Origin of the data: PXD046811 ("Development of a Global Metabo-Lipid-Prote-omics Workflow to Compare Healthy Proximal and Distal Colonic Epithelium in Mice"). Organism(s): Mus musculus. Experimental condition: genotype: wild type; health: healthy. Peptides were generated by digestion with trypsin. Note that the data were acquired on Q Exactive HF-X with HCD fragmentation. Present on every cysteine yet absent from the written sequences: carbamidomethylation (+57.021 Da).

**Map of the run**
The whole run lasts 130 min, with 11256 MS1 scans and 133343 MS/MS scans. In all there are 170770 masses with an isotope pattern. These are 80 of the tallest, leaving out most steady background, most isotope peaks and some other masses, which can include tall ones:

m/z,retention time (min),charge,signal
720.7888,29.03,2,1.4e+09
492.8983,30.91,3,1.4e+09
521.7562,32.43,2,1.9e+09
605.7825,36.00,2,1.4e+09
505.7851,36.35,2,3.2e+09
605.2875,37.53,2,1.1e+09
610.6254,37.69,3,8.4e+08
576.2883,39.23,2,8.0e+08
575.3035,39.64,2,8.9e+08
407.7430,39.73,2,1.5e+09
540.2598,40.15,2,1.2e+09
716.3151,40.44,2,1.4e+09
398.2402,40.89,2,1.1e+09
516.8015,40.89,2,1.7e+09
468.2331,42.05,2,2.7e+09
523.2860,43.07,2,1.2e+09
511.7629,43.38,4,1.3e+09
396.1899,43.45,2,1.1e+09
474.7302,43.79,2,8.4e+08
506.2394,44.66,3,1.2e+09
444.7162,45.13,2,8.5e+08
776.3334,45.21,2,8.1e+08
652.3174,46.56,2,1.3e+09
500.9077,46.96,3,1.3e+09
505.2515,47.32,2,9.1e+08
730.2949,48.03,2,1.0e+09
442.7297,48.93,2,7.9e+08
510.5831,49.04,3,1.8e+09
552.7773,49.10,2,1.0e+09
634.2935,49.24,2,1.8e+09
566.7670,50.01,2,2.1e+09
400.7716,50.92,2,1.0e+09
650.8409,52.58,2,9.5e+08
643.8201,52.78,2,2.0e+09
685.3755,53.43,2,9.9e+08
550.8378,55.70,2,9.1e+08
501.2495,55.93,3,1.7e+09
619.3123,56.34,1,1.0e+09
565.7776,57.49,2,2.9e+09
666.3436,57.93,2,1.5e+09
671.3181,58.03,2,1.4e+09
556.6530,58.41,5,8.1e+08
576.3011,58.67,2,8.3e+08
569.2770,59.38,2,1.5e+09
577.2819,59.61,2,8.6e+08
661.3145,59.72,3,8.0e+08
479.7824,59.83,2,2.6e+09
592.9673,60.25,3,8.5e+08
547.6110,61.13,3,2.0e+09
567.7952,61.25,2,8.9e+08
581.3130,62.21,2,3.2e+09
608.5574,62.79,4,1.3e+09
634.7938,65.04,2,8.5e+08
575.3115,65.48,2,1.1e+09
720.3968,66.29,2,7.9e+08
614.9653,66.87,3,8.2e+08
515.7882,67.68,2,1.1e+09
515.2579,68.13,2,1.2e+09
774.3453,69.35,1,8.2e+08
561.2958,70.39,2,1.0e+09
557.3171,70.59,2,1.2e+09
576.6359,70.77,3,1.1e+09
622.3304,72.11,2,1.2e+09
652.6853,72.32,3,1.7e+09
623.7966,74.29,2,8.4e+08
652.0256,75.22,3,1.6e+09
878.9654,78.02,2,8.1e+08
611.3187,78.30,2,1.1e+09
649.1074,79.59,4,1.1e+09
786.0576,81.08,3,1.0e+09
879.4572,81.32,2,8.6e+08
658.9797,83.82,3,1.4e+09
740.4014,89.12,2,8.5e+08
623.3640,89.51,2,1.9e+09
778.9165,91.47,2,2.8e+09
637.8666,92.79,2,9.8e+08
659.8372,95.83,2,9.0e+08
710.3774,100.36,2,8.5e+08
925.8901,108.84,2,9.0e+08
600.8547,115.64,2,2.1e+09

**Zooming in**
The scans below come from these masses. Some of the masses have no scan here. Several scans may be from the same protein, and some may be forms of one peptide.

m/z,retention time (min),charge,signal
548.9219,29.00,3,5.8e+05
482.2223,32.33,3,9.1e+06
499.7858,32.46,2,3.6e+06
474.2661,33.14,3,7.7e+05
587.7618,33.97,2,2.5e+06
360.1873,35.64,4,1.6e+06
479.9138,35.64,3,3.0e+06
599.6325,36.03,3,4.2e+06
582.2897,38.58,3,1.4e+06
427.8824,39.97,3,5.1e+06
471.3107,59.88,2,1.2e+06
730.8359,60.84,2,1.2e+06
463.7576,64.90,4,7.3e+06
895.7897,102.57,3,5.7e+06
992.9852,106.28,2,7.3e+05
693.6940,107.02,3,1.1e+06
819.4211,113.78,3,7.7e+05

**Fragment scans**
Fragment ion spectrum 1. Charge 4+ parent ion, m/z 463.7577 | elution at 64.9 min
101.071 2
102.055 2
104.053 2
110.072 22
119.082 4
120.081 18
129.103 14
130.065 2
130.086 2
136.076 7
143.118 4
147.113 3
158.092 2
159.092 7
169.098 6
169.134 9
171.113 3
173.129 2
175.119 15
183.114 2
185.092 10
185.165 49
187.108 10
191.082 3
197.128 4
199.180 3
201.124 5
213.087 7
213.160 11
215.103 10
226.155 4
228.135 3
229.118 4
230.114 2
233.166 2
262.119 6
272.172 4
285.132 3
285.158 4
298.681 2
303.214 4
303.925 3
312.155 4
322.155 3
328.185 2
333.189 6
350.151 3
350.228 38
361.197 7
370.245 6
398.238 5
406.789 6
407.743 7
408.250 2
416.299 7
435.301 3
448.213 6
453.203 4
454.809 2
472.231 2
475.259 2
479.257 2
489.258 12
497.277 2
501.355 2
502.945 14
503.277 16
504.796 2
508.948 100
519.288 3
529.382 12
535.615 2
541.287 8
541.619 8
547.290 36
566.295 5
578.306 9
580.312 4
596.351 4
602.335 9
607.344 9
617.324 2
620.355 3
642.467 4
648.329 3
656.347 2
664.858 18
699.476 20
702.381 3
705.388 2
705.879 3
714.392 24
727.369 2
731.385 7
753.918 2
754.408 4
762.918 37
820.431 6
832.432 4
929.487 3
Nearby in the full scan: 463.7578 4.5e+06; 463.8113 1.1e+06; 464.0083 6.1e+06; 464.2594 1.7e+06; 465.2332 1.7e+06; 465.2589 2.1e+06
Likeliest peptide: LVDPVDRKPTEIQWR
Match confidence: very strong
Protein: Large ribosomal subunit protein uL24m (Mrpl24, Q9CQ06)
What each peak is:
immonium Q 101.071
immonium E 102.055
y1-NH3+ 158.092
immonium W 159.092
internal-PV-CO 169.134
y1+ 175.119
internal-DP-CO 185.092
a2+ 185.165
internal-VD-CO 187.108
internal-PV 197.128
internal-DP 213.087
b2+ 213.160
internal-VD 215.103
internal-KP 226.155
internal-VDP 312.155
b3+ 328.185
y2+ 361.197
y3-NH3+ 472.231
y3+ 489.258
y12+++ 508.948
y13+++ 547.290
y14+++ 580.312
internal-PVDRK 596.351
y9++ 607.344
b11-NH3++ 617.324
y10-NH3++ 656.347
y10++ 664.858
y11-H2O++ 705.388
y11-NH3++ 705.879
y11++ 714.392
y5+ 731.385
y12-H2O++ 753.918
y12-NH3++ 754.408
y12++ 762.918
y13++ 820.431
y6+ 832.432
y7+ 929.487

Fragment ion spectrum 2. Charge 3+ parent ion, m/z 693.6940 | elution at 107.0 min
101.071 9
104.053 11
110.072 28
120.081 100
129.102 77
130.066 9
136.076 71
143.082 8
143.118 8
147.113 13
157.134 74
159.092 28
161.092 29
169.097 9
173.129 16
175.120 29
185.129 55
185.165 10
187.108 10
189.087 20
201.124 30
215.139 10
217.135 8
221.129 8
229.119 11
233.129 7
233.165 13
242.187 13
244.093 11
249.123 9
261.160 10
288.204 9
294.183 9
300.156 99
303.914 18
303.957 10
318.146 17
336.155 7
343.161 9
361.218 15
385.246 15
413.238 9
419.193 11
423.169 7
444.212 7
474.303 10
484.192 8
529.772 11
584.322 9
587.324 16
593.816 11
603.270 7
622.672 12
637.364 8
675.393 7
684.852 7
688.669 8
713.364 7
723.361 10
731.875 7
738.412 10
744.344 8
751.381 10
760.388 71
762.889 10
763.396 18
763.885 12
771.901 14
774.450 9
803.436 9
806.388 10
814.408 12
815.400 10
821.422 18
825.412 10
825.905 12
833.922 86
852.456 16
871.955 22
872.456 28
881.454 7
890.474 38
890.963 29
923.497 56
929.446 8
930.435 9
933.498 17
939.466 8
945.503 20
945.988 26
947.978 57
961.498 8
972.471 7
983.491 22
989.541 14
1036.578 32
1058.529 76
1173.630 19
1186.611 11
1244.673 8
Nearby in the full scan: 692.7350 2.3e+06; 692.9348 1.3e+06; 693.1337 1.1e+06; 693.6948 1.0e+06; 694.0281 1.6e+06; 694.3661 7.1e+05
Likeliest peptide: LADLFGW(diox)AHLANTYISVR
Match confidence: strong
Protein: Gamma-adducin (Add3, Q9QYB5)
What each peak is:
immonium H 110.072
immonium F 120.081
immonium Y 136.076
a2+ 157.134
immonium W 159.092
internal-SV-H2O 169.097
internal-IS-CO 173.129
y1+ 175.120
b2+ 185.129
internal-SV 187.108
internal-IS 201.124
internal-DL 229.119
internal-LF-CO 233.165
internal-LF 261.160
b3+ 300.156
y3+ 361.218
a4+ 385.246
b4+ 413.238
internal-FGW(diox) 423.169
y4+ 474.303
internal-GW(diox)AH 484.192
y10++ 587.324
y5+ 637.364
y12-NH3++ 723.361
y12++ 731.875
y6+ 738.412
y13-H2O++ 751.381
y13++ 760.388
y14-NH3++ 825.412
y14++ 833.922
y7+ 852.456
y15-H2O++ 881.454
y15++ 890.474
y8+ 923.497
y16-NH3++ 939.466
y16++ 947.978
y17++ 983.491
y9+ 1036.578
y10+ 1173.630
y11+ 1244.673

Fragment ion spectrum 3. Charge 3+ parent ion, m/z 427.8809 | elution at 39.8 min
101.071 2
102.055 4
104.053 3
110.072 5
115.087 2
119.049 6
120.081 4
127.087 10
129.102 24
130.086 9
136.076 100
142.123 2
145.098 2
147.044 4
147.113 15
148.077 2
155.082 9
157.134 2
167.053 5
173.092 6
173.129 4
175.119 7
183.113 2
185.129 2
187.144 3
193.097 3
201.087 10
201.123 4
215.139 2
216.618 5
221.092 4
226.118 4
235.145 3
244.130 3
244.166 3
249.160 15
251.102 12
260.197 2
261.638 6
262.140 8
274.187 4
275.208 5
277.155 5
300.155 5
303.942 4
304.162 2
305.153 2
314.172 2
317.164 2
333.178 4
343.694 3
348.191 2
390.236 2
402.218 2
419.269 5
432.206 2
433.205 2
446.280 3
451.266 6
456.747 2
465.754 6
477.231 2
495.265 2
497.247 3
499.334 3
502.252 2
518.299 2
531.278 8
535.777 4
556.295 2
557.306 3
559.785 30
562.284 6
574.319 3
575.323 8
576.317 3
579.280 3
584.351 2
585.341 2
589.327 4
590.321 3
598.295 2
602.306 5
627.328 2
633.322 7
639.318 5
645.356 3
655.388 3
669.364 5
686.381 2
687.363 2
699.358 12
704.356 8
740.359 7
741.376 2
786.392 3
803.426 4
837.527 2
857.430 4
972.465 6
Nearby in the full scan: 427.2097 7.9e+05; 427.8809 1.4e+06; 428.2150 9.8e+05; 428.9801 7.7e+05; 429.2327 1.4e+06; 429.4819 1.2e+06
Likeliest peptide: YGMSRPGSIADK
Match confidence: very strong
Protein: Large ribosomal subunit protein uL24m (Mrpl24, Q9CQ06)
What each peak is:
immonium M 104.053
y1-H2O+ 129.102
y1-NH3+ 130.086
immonium Y 136.076
y1+ 147.113
a2+ 193.097
b2+ 221.092
y2-H2O+ 244.130
y2+ 262.140
internal-IAD 300.155
y3+ 333.178
internal-GMSR 432.206
y9-H2O++ 456.747
y9++ 465.754
y10++ 531.278
y11++ 559.785
y6+ 590.321
y7+ 687.363
Another precursor seems to contribute: YLAEVAAGDDKK, charge 3, m/z 427.22; its peaks: y2+ 275.208, b2+ 277.155, b3+ 348.191, y3+ 390.236, b4+ 477.231, y5+ 562.284, y6+ 633.322, y7+ 704.356, y8+ 803.426

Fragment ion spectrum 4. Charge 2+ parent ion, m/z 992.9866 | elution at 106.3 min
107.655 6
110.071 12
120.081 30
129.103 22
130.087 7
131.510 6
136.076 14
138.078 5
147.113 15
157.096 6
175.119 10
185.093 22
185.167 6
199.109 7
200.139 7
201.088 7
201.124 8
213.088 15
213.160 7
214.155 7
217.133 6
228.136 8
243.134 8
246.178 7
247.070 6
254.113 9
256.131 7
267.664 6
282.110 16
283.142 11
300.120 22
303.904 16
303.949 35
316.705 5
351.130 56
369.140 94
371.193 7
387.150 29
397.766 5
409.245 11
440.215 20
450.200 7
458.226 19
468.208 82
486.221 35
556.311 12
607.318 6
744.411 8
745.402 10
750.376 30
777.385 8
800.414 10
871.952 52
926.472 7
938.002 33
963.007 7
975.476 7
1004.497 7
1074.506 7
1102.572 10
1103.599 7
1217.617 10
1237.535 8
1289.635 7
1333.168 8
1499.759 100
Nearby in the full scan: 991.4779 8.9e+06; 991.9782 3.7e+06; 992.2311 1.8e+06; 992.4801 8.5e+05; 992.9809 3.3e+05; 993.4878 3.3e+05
Likeliest peptide: DPSSVPNADNAFTLFYVK
Match confidence: very strong
Protein: Conserved oligomeric Golgi complex subunit 3 (Cog3, Q8CI04)
What each peak is:
immonium F 120.081
y1-H2O+ 129.103
y1-NH3+ 130.087
immonium Y 136.076
y1+ 147.113
a2+ 185.093
b2+ 213.088
y2+ 246.178
b3-H2O+ 282.110
internal-PNA 283.142
b3+ 300.120
b4-H2O+ 369.140
internal-PSSV 371.193
b4+ 387.150
y3+ 409.245
a5+ 458.226
b5-H2O+ 468.208
b5+ 486.221
y4+ 556.311
y13++ 750.376
y17-H2O++ 926.472
y9+ 1102.572
y10+ 1217.617
y13+ 1499.759

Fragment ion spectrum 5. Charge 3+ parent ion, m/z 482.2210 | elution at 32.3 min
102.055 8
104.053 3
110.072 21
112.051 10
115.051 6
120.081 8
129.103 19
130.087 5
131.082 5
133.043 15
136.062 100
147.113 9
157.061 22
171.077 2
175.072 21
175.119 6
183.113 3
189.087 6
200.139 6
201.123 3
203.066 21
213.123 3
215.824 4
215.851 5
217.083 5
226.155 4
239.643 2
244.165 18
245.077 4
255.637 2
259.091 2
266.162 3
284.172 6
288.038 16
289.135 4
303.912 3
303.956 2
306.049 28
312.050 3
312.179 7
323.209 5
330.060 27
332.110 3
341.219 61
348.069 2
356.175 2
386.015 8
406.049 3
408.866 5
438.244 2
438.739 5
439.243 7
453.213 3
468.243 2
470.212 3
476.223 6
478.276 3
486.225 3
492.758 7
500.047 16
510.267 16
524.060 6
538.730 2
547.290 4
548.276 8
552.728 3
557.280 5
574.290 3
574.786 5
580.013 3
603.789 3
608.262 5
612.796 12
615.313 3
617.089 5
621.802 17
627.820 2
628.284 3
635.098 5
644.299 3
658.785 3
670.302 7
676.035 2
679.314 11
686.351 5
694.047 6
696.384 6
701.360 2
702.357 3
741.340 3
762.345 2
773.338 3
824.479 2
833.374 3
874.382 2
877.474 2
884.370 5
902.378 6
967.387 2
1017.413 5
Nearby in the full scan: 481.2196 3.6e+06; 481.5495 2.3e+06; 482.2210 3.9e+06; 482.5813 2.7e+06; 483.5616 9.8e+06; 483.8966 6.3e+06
Likeliest peptide: SDEECKFAHPPK
Match confidence: very strong
Protein: Muscleblind-like protein 2 (Mbnl2, Q8C181)
What each peak is:
immonium E 102.055
immonium H 110.072
immonium F 120.081
y1-H2O+ 129.103
y1-NH3+ 130.087
immonium C(cam) 133.043
y1+ 147.113
a2+ 175.072
b2+ 203.066
y2-H2O+ 226.155
y4++ 239.643
y2+ 244.165
y3-H2O+ 323.209
b3+ 332.110
y3+ 341.219
y11+++ 453.213
p-H2O+++ 476.223
y4+ 478.276
y8++ 492.758
y9-H2O++ 548.276
b9++ 552.728
y9++ 557.280
y10-H2O++ 612.796
y10++ 621.802
y11++ 679.314
y6+ 696.384
y7+ 824.479
b8+ 967.387

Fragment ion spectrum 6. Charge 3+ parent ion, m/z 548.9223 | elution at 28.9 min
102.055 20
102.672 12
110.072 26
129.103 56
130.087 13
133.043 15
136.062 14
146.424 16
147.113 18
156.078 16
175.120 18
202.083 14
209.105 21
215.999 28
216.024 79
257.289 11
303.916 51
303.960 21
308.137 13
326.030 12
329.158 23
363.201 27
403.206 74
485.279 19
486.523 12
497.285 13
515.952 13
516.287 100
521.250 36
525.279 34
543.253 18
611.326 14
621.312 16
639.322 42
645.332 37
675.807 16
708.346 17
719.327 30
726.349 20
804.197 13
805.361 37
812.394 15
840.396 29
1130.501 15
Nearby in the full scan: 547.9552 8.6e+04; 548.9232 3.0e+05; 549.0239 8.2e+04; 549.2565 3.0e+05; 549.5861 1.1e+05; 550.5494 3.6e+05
Likeliest peptide: DGRPVNSNCEINNR
Match confidence: very strong
Protein: Pericentriolar material 1 protein (Pcm1, Q9R0L6)
What each peak is:
immonium E 102.055
immonium C(cam) 133.043
b3-H2O++ 156.078
y1+ 175.120
internal-NS 202.083
b3+ 329.158
y3+ 403.206
a5+ 497.285
y4+ 516.287
b5+ 525.279
p-NH3+++ 543.253
a6+ 611.326
b6-H2O+ 621.312
b6+ 639.322
y5+ 645.332
b7-H2O+ 708.346
b7+ 726.349
y6+ 805.361
b8+ 840.396

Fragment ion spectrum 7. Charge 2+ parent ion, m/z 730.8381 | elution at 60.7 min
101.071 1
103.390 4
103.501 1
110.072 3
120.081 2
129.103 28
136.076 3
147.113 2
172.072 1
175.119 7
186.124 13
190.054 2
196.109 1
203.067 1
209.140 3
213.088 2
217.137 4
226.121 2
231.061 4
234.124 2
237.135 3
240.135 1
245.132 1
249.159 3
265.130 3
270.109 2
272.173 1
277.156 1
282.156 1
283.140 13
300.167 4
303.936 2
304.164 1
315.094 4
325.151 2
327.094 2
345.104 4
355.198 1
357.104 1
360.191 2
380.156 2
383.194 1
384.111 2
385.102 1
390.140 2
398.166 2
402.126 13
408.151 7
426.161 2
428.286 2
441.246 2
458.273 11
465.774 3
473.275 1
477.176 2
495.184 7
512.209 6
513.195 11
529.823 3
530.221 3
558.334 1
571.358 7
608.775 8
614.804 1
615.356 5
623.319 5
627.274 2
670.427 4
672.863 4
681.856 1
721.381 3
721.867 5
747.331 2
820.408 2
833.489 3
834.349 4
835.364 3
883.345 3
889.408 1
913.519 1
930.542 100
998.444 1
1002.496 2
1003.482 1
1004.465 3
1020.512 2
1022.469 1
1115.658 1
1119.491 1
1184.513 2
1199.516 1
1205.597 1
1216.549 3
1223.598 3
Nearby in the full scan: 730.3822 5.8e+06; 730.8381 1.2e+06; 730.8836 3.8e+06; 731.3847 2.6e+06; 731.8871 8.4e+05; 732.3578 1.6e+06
Likeliest peptide: MLPDGLSAEDEQR
Match confidence: strong
Protein: Mitochondrial coenzyme A diphosphatase NUDT8 (Nudt8, Q9CR24)
What each peak is:
immonium Q 101.071
y1+ 175.119
a2+ 217.137
b2+ 245.132
y4-NH3+ 530.221
y11++ 608.775
y6+ 747.331
y9+ 1004.465
y10+ 1119.491
y11-NH3+ 1199.516
y11+ 1216.549
Another precursor seems to contribute: DDNGKPYVLPSVR, charge 2, m/z 730.38; its peaks: b2+ 231.061, b3+ 345.104, b4+ 402.126, y4+ 458.273, y5+ 571.358, b6+ 627.274, y6+ 670.427, y7+ 833.489, b8+ 889.408, y8+ 930.542, b9+ 1002.496, y10+ 1115.658

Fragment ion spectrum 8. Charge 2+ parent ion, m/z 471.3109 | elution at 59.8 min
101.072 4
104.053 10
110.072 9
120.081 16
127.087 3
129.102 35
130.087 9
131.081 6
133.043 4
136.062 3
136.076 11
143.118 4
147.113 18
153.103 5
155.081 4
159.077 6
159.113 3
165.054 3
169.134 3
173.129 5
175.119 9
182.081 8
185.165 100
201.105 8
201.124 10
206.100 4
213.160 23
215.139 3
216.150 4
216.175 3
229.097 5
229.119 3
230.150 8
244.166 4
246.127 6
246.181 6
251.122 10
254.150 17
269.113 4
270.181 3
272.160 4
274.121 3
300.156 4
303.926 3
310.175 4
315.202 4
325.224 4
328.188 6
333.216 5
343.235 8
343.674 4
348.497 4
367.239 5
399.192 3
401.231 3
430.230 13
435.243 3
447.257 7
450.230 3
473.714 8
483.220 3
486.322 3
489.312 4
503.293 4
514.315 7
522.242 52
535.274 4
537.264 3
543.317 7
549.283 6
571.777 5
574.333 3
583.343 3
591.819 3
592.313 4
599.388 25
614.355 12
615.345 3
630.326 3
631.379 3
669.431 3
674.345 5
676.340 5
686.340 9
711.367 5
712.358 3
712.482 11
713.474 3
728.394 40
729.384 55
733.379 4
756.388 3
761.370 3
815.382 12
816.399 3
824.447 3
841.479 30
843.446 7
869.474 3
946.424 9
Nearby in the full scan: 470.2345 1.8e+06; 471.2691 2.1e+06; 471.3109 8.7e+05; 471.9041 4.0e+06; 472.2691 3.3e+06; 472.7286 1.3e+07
Likeliest peptide: TKLPLTLR
Match confidence: moderate
Protein: Conserved oligomeric Golgi complex subunit 3 (Cog3, Q8CI04), if the peptide is right
What each peak is:
y1+ 175.119
b2+ 230.150
b3-H2O+ 325.224
b3+ 343.235
y5+ 599.388
Another precursor seems to contribute: ASLVPMEHCITR, charge 3, m/z 471.91; its peaks: b2+ 159.077, b3+ 272.160, y4+ 549.283, y5+ 686.340, y6+ 815.382, y7+ 946.424

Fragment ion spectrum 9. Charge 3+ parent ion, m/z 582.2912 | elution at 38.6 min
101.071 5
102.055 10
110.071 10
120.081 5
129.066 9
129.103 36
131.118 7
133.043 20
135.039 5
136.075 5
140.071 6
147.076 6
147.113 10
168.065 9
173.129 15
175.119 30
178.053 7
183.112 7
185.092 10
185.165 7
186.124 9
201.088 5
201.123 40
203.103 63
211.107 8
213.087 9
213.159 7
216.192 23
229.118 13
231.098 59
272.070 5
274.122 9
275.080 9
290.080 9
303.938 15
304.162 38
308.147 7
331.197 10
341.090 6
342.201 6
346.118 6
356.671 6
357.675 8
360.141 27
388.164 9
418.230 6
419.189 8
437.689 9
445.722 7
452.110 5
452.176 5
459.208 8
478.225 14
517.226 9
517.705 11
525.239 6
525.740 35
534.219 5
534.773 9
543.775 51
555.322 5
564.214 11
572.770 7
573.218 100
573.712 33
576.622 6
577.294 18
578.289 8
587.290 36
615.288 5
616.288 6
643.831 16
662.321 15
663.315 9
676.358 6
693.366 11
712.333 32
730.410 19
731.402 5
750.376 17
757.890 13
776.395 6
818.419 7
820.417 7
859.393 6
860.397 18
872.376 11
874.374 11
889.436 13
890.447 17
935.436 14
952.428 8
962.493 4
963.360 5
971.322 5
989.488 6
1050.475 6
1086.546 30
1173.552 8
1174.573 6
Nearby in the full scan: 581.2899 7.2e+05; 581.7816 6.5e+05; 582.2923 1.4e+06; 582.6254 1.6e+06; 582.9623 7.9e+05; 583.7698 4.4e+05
Likeliest peptide: TEEVLSPDGSPSKSPSK
Match confidence: very strong
Protein: Gamma-adducin (Add3, Q9QYB5)
What each peak is:
immonium E 102.055
y1-H2O+ 129.103
y1+ 147.113
a2+ 203.103
b2-H2O+ 213.087
b2+ 231.098
y3+ 331.197
internal-EVL 342.201
b3+ 360.141
y4+ 418.230
b4+ 459.208
y11-H2O++ 534.773
y11++ 543.775
p-NH3+++ 576.622
y12-H2O++ 578.289
y12++ 587.290
y13++ 643.831
y14++ 693.366
y7+ 730.410
y15++ 757.890
y10+ 989.488
y11+ 1086.546

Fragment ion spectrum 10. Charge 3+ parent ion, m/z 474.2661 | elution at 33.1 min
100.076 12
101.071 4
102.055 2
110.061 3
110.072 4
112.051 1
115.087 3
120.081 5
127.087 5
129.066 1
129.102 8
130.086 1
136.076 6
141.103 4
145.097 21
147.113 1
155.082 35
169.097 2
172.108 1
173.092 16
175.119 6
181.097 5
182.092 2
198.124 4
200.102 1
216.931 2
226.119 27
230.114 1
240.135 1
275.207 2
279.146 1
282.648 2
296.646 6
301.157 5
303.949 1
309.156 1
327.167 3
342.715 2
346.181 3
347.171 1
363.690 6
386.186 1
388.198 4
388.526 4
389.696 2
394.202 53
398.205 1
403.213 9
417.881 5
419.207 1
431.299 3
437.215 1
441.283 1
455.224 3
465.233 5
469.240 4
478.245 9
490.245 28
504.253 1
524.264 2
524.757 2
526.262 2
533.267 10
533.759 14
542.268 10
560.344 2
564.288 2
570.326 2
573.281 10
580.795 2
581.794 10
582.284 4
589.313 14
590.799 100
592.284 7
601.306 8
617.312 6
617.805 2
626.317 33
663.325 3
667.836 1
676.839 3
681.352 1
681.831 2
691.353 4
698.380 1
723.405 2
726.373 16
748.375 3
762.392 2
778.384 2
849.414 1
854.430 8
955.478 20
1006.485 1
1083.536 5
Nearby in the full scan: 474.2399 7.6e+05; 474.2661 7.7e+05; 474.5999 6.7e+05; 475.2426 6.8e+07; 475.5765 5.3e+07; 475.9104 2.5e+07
Likeliest peptide: KQALEQYEGVKK
Match confidence: strong
Protein: Switch-associated protein 70 (Swap70, Q6A028)
What each peak is:
immonium Q 101.071
immonium E 102.055
y1-H2O+ 129.102
y1-NH3+ 130.086
immonium Y 136.076
y1+ 147.113
b2-NH3+ 240.135
y2+ 275.207
y4+ 431.299
b4+ 441.283
b9++ 524.264
y5+ 560.344
b5+ 570.326
b6-NH3+ 681.352
b6+ 698.380
y6+ 723.405
Another precursor seems to contribute: ATAPQTQHVSPMR, charge 3, m/z 475.24; its peaks: b2+ 173.092, y1+ 175.119, y3+ 403.213, b5+ 469.240, y4+ 490.245, y5+ 589.313, y6+ 726.373, y7+ 854.430, y8+ 955.478, y9+ 1083.536

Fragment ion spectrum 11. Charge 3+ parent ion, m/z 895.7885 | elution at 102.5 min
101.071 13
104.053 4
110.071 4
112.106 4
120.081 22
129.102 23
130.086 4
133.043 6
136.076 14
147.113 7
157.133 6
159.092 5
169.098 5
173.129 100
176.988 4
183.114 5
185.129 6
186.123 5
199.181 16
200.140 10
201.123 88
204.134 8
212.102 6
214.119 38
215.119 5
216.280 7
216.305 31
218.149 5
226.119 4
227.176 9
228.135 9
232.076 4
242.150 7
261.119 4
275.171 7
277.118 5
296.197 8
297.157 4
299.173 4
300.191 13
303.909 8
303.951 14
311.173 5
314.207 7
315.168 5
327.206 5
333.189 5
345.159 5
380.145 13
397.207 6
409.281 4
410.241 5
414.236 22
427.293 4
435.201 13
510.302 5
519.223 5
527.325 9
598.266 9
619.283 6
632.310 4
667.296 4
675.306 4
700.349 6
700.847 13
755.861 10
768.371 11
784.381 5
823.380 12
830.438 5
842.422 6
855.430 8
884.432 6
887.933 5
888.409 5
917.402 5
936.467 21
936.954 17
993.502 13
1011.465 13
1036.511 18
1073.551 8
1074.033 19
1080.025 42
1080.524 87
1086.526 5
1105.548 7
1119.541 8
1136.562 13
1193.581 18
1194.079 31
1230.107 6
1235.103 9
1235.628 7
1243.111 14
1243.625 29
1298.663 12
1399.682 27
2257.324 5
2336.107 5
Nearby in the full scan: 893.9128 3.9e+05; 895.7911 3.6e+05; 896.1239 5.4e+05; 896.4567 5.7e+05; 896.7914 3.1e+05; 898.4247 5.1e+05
Likeliest peptide: TVVNISSLCALQPYKGWGLYCAGK
Match confidence: very strong
Protein: Sepiapterin reductase (Spr, Q64105)
What each peak is:
immonium Q 101.071
y1-H2O+ 129.102
y1-NH3+ 130.086
immonium C(cam) 133.043
immonium Y 136.076
y1+ 147.113
internal-AL-CO 157.133
immonium W 159.092
a2+ 173.129
b2-H2O+ 183.114
internal-AL 185.129
y2-H2O+ 186.123
internal-NI-CO 200.140
b2+ 201.123
y2+ 204.134
internal-VN 214.119
internal-QP 226.119
internal-NI 228.135
internal-CA 232.076
internal-LQ 242.150
y3+ 275.171
internal-NIS-H2O 297.157
b3+ 300.191
internal-NIS 315.168
internal-LCA 345.159
b4-NH3+ 397.207
internal-ALQP 410.241
b4+ 414.236
y4+ 435.201
b5+ 527.325
y5+ 598.266
y12++ 700.349
y13-NH3++ 755.861
y7+ 768.371
y9+ 1011.465
y18++ 1036.511
y19++ 1080.025
y19++ 13C 1080.524
y20++ 1136.562
y21++ 1193.581
y21++ 13C 1194.079
y22++ 1243.111
y12+ 1399.682

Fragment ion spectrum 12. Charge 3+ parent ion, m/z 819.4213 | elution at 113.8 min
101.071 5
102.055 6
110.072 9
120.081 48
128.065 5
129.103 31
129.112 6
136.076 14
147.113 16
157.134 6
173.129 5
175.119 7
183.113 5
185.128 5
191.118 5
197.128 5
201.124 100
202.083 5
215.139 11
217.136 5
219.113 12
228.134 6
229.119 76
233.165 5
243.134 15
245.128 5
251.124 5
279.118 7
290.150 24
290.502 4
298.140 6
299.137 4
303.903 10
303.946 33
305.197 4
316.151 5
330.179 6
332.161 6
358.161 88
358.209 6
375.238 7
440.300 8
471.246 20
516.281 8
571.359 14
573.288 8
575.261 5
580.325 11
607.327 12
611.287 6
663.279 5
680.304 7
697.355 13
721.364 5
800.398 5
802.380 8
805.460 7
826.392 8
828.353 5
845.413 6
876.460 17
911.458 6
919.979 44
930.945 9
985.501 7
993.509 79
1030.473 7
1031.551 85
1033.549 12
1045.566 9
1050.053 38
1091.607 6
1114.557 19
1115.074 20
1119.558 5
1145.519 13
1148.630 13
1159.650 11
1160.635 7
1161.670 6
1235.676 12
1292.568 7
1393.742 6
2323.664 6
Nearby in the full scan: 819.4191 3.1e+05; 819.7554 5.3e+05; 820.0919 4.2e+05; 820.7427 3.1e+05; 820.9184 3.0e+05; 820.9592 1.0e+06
Likeliest peptide: DLELFSNPFSFKPEYAPISVR
Match confidence: very strong
Protein: EPM2A-interacting protein 1 (Epm2aip1, Q8VEH5)
What each peak is:
immonium E 102.055
immonium F 120.081
immonium R 129.112
immonium Y 136.076
y1+ 175.119
a2+ 201.124
internal-SN 202.083
internal-LE-CO 215.139
internal-PF-CO 217.136
b2+ 229.119
internal-LE 243.134
internal-PF 245.128
internal-SNP 299.137
internal-PFS 332.161
b3+ 358.161
b4+ 471.246
y9++ 516.281
y5+ 571.359
y10++ 580.325
internal-PFSFK 607.327
y7+ 805.460
b14++ 826.392
y15++ 876.460
y16-NH3++ 911.458
y16++ 919.979
y17++ 993.509
y9+ 1031.551
y18++ 1050.053
y19++ 1114.557
y10+ 1159.650
y12+ 1393.742

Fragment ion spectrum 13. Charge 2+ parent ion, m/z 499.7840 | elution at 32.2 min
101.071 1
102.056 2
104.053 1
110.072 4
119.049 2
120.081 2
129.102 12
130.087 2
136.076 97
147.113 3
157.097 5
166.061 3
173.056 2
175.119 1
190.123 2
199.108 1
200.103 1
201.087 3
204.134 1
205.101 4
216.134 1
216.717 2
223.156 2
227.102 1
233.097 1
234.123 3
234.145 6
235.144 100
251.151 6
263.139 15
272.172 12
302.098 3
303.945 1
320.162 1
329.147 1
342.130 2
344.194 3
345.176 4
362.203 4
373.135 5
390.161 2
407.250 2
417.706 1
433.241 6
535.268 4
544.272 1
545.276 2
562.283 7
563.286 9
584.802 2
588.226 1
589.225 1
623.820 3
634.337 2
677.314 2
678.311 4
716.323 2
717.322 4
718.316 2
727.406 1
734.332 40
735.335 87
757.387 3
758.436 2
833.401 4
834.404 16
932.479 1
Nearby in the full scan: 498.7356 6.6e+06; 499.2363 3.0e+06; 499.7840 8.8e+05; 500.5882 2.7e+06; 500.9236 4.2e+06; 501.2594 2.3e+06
Likeliest peptide: IKAAVEDPR
Match confidence: weak
Protein: Dihydrolipoyllysine-residue succinyltransferase component of 2-oxoglutarate dehydrogenase complex, mitochondrial (Dlst, Q9D2G2), if the peptide is right
What each peak is:
immonium E 102.056
y1+ 175.119
y2+ 272.172
b7+ 727.406
y7+ 757.387

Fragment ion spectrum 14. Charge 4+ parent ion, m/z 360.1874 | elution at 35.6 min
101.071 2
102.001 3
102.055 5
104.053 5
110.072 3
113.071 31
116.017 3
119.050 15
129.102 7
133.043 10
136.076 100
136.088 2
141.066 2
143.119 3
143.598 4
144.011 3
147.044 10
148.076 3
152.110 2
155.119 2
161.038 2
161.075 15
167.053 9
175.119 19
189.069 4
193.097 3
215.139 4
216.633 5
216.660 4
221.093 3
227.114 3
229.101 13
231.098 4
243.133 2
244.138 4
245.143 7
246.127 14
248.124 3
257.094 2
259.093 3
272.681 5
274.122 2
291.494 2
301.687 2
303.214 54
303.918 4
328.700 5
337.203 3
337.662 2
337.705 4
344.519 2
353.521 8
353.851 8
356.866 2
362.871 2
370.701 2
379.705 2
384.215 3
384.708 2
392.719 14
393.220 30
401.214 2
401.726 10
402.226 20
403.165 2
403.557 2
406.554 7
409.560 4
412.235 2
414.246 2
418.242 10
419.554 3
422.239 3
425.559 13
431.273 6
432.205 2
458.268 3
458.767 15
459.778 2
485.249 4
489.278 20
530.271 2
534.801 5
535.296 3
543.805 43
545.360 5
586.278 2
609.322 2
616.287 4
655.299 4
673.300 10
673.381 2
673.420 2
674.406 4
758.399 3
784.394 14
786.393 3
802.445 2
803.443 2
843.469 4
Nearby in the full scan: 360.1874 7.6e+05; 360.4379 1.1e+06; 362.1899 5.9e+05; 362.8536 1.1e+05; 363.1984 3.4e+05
Against scan 3, this peptide measures about 156.10 Da heavier. Shared peaks include scan 3's b2+. Moved by the same mass, divided by the ion's charge: that scan's y1+ to 303.214 (y2+ here), y2+ to 418.242 (y3+ here), y3+ to 489.278 (y4+ here), y7+ to 843.469 (y8+ here), y9++ to 543.805 (y10++ here).
Likeliest peptide: YGMSRPGSIADKR
Match confidence: very strong
Protein: Large ribosomal subunit protein uL24m (Mrpl24, Q9CQ06)
What each peak is:
immonium M 104.053
immonium Y 136.076
y2-NH3++ 143.598
y2++ 152.110
internal-GM-CO 161.075
y1+ 175.119
internal-GM 189.069
a2+ 193.097
b2+ 221.093
internal-SR 244.138
y4++ 245.143
y5++ 301.687
y2+ 303.214
y10+++ 362.871
y3-NH3+ 401.214
y11+++ 406.554
y3+ 418.242
y8++ 422.239
y12+++ 425.559
internal-GMSR 432.205
y4+ 489.278
y10-H2O++ 534.801
y10-NH3++ 535.296
y10++ 543.805
y11++ 609.322
y8+ 843.469

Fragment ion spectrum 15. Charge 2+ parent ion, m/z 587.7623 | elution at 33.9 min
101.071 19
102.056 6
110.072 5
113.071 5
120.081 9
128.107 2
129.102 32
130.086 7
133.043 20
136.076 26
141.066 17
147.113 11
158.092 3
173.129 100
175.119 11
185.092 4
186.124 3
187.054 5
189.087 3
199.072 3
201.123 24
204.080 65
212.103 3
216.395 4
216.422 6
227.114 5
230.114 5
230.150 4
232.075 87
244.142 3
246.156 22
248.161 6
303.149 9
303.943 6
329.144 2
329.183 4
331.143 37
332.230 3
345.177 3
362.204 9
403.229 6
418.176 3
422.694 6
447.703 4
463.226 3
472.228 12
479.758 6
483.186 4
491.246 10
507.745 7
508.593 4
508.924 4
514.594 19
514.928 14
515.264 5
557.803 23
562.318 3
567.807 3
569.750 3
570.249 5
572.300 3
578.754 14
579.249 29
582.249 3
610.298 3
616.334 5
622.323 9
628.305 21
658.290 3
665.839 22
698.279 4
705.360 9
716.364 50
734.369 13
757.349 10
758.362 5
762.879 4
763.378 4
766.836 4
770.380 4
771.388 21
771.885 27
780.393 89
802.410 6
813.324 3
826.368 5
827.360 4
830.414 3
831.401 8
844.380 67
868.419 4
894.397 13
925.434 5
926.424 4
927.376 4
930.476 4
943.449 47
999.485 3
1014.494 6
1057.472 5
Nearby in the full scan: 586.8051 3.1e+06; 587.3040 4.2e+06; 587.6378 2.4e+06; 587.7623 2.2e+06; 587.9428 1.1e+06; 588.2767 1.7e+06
Likeliest peptide: QPEEEAENTK
Match confidence: strong
Protein: Pericentriolar material 1 protein (Pcm1, Q9R0L6)
What each peak is:
a1+ 101.071
immonium E 102.056
y1-H2O+ 129.102
y1-NH3+ 130.086
y1+ 147.113
y2-H2O+ 230.150
y2+ 248.161
y3-NH3+ 345.177
y3+ 362.204
y4+ 491.246
p-NH3++ 579.249
b7+ 813.324
b8+ 927.376

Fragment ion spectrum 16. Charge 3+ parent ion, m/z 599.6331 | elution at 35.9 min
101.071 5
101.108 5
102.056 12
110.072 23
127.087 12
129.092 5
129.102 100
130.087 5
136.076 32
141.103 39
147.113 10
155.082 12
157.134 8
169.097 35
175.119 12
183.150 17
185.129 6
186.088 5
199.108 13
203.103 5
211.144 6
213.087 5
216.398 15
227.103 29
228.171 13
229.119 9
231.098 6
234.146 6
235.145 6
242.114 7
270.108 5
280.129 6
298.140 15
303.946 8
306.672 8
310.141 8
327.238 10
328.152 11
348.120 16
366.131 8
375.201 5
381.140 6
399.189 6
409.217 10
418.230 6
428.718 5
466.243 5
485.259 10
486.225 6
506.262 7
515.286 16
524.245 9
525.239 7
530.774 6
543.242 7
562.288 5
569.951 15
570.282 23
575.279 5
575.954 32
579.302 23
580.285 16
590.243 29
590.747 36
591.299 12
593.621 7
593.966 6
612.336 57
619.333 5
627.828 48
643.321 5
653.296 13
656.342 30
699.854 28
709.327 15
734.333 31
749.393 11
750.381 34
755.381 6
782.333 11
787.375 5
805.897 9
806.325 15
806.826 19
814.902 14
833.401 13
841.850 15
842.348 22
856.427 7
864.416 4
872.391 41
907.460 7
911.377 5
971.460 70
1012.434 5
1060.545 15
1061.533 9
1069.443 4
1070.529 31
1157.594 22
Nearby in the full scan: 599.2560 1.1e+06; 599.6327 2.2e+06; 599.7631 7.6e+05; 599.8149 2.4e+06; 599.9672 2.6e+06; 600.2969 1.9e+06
Likeliest peptide: APETSGPPPVDHPPPSSK
Match confidence: very strong
Protein: Steroid receptor RNA activator 1 (Sra1, Q80VJ2)
What each peak is:
immonium K 101.108
immonium E 102.056
immonium H 110.072
y1-H2O+ 129.102
y1-NH3+ 130.087
a2+ 141.103
y1+ 147.113
b2+ 169.097
y2+ 234.146
internal-SGP 242.114
b3-H2O+ 280.129
b3+ 298.140
y6++ 306.672
internal-PET-H2O 310.141
internal-PET 328.152
y7++ 375.201
b4+ 399.189
y4+ 418.230
b5+ 486.225
internal-PPPVD 506.262
y5+ 515.286
y10++ 530.774
b6+ 543.242
y17+++ 575.954
y11++ 579.302
y6+ 612.336
y12++ 627.828
internal-PPPVDH 643.321
y13++ 656.342
y14++ 699.854
y7+ 749.393
y15++ 750.381
y16-H2O++ 805.897
y16++ 814.902
y8+ 864.416
y10+ 1060.545
y11+ 1157.594
Another precursor seems to contribute: KVVYENAYGR, charge 2, m/z 599.82; its peaks: y1+ 175.119, b2+ 228.171, b3+ 327.238, y4+ 466.243, y5+ 580.285, y6+ 709.327, y7+ 872.391, y8+ 971.460, y9+ 1070.529

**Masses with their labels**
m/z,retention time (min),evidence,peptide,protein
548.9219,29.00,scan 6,DGRPVNSNCEINNR,Pcm1
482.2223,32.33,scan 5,SDEECKFAHPPK,Mbnl2
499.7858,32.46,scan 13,IKAAVEDPR (only a guess),"Dlst, if the peptide is right"
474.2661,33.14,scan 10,KQALEQYEGVKK,Swap70
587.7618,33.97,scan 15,QPEEEAENTK,Pcm1
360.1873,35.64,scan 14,YGMSRPGSIADKR,Mrpl24
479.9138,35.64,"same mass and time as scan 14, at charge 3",YGMSRPGSIADKR,Mrpl24
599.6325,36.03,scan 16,APETSGPPPVDHPPPSSK,Sra1
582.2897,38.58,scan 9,TEEVLSPDGSPSKSPSK,Add3
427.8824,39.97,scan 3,YGMSRPGSIADK,Mrpl24
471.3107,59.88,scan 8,TKLPLTLR (uncertain),"Cog3, if the peptide is right"
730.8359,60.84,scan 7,MLPDGLSAEDEQR,Nudt8
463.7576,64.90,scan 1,LVDPVDRKPTEIQWR,Mrpl24
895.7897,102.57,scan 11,TVVNISSLCALQPYKGWGLYCAGK,Spr
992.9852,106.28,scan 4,DPSSVPNADNAFTLFYVK,Cog3
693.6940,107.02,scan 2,LADLFGW(diox)AHLANTYISVR,Add3
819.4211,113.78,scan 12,DLELFSNPFSFKPEYAPISVR,Epm2aip1

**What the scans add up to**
- Scans 1, 3 and 14: 3 peptides of Large ribosomal subunit protein uL24m (Mrpl24, Q9CQ06). These scans cover residues 21-33 and 122-136 of its 216 residues.
- Scans 2 and 9: 2 peptides of Gamma-adducin (Add3, Q9QYB5). These scans cover residues 147-164 and 668-684 of its 706 residues.
- Scans 6 and 15: 2 peptides of Pericentriolar material 1 protein (Pcm1, Q9R0L6). These scans cover residues 579-592 and 1196-1205 of its 2025 residues.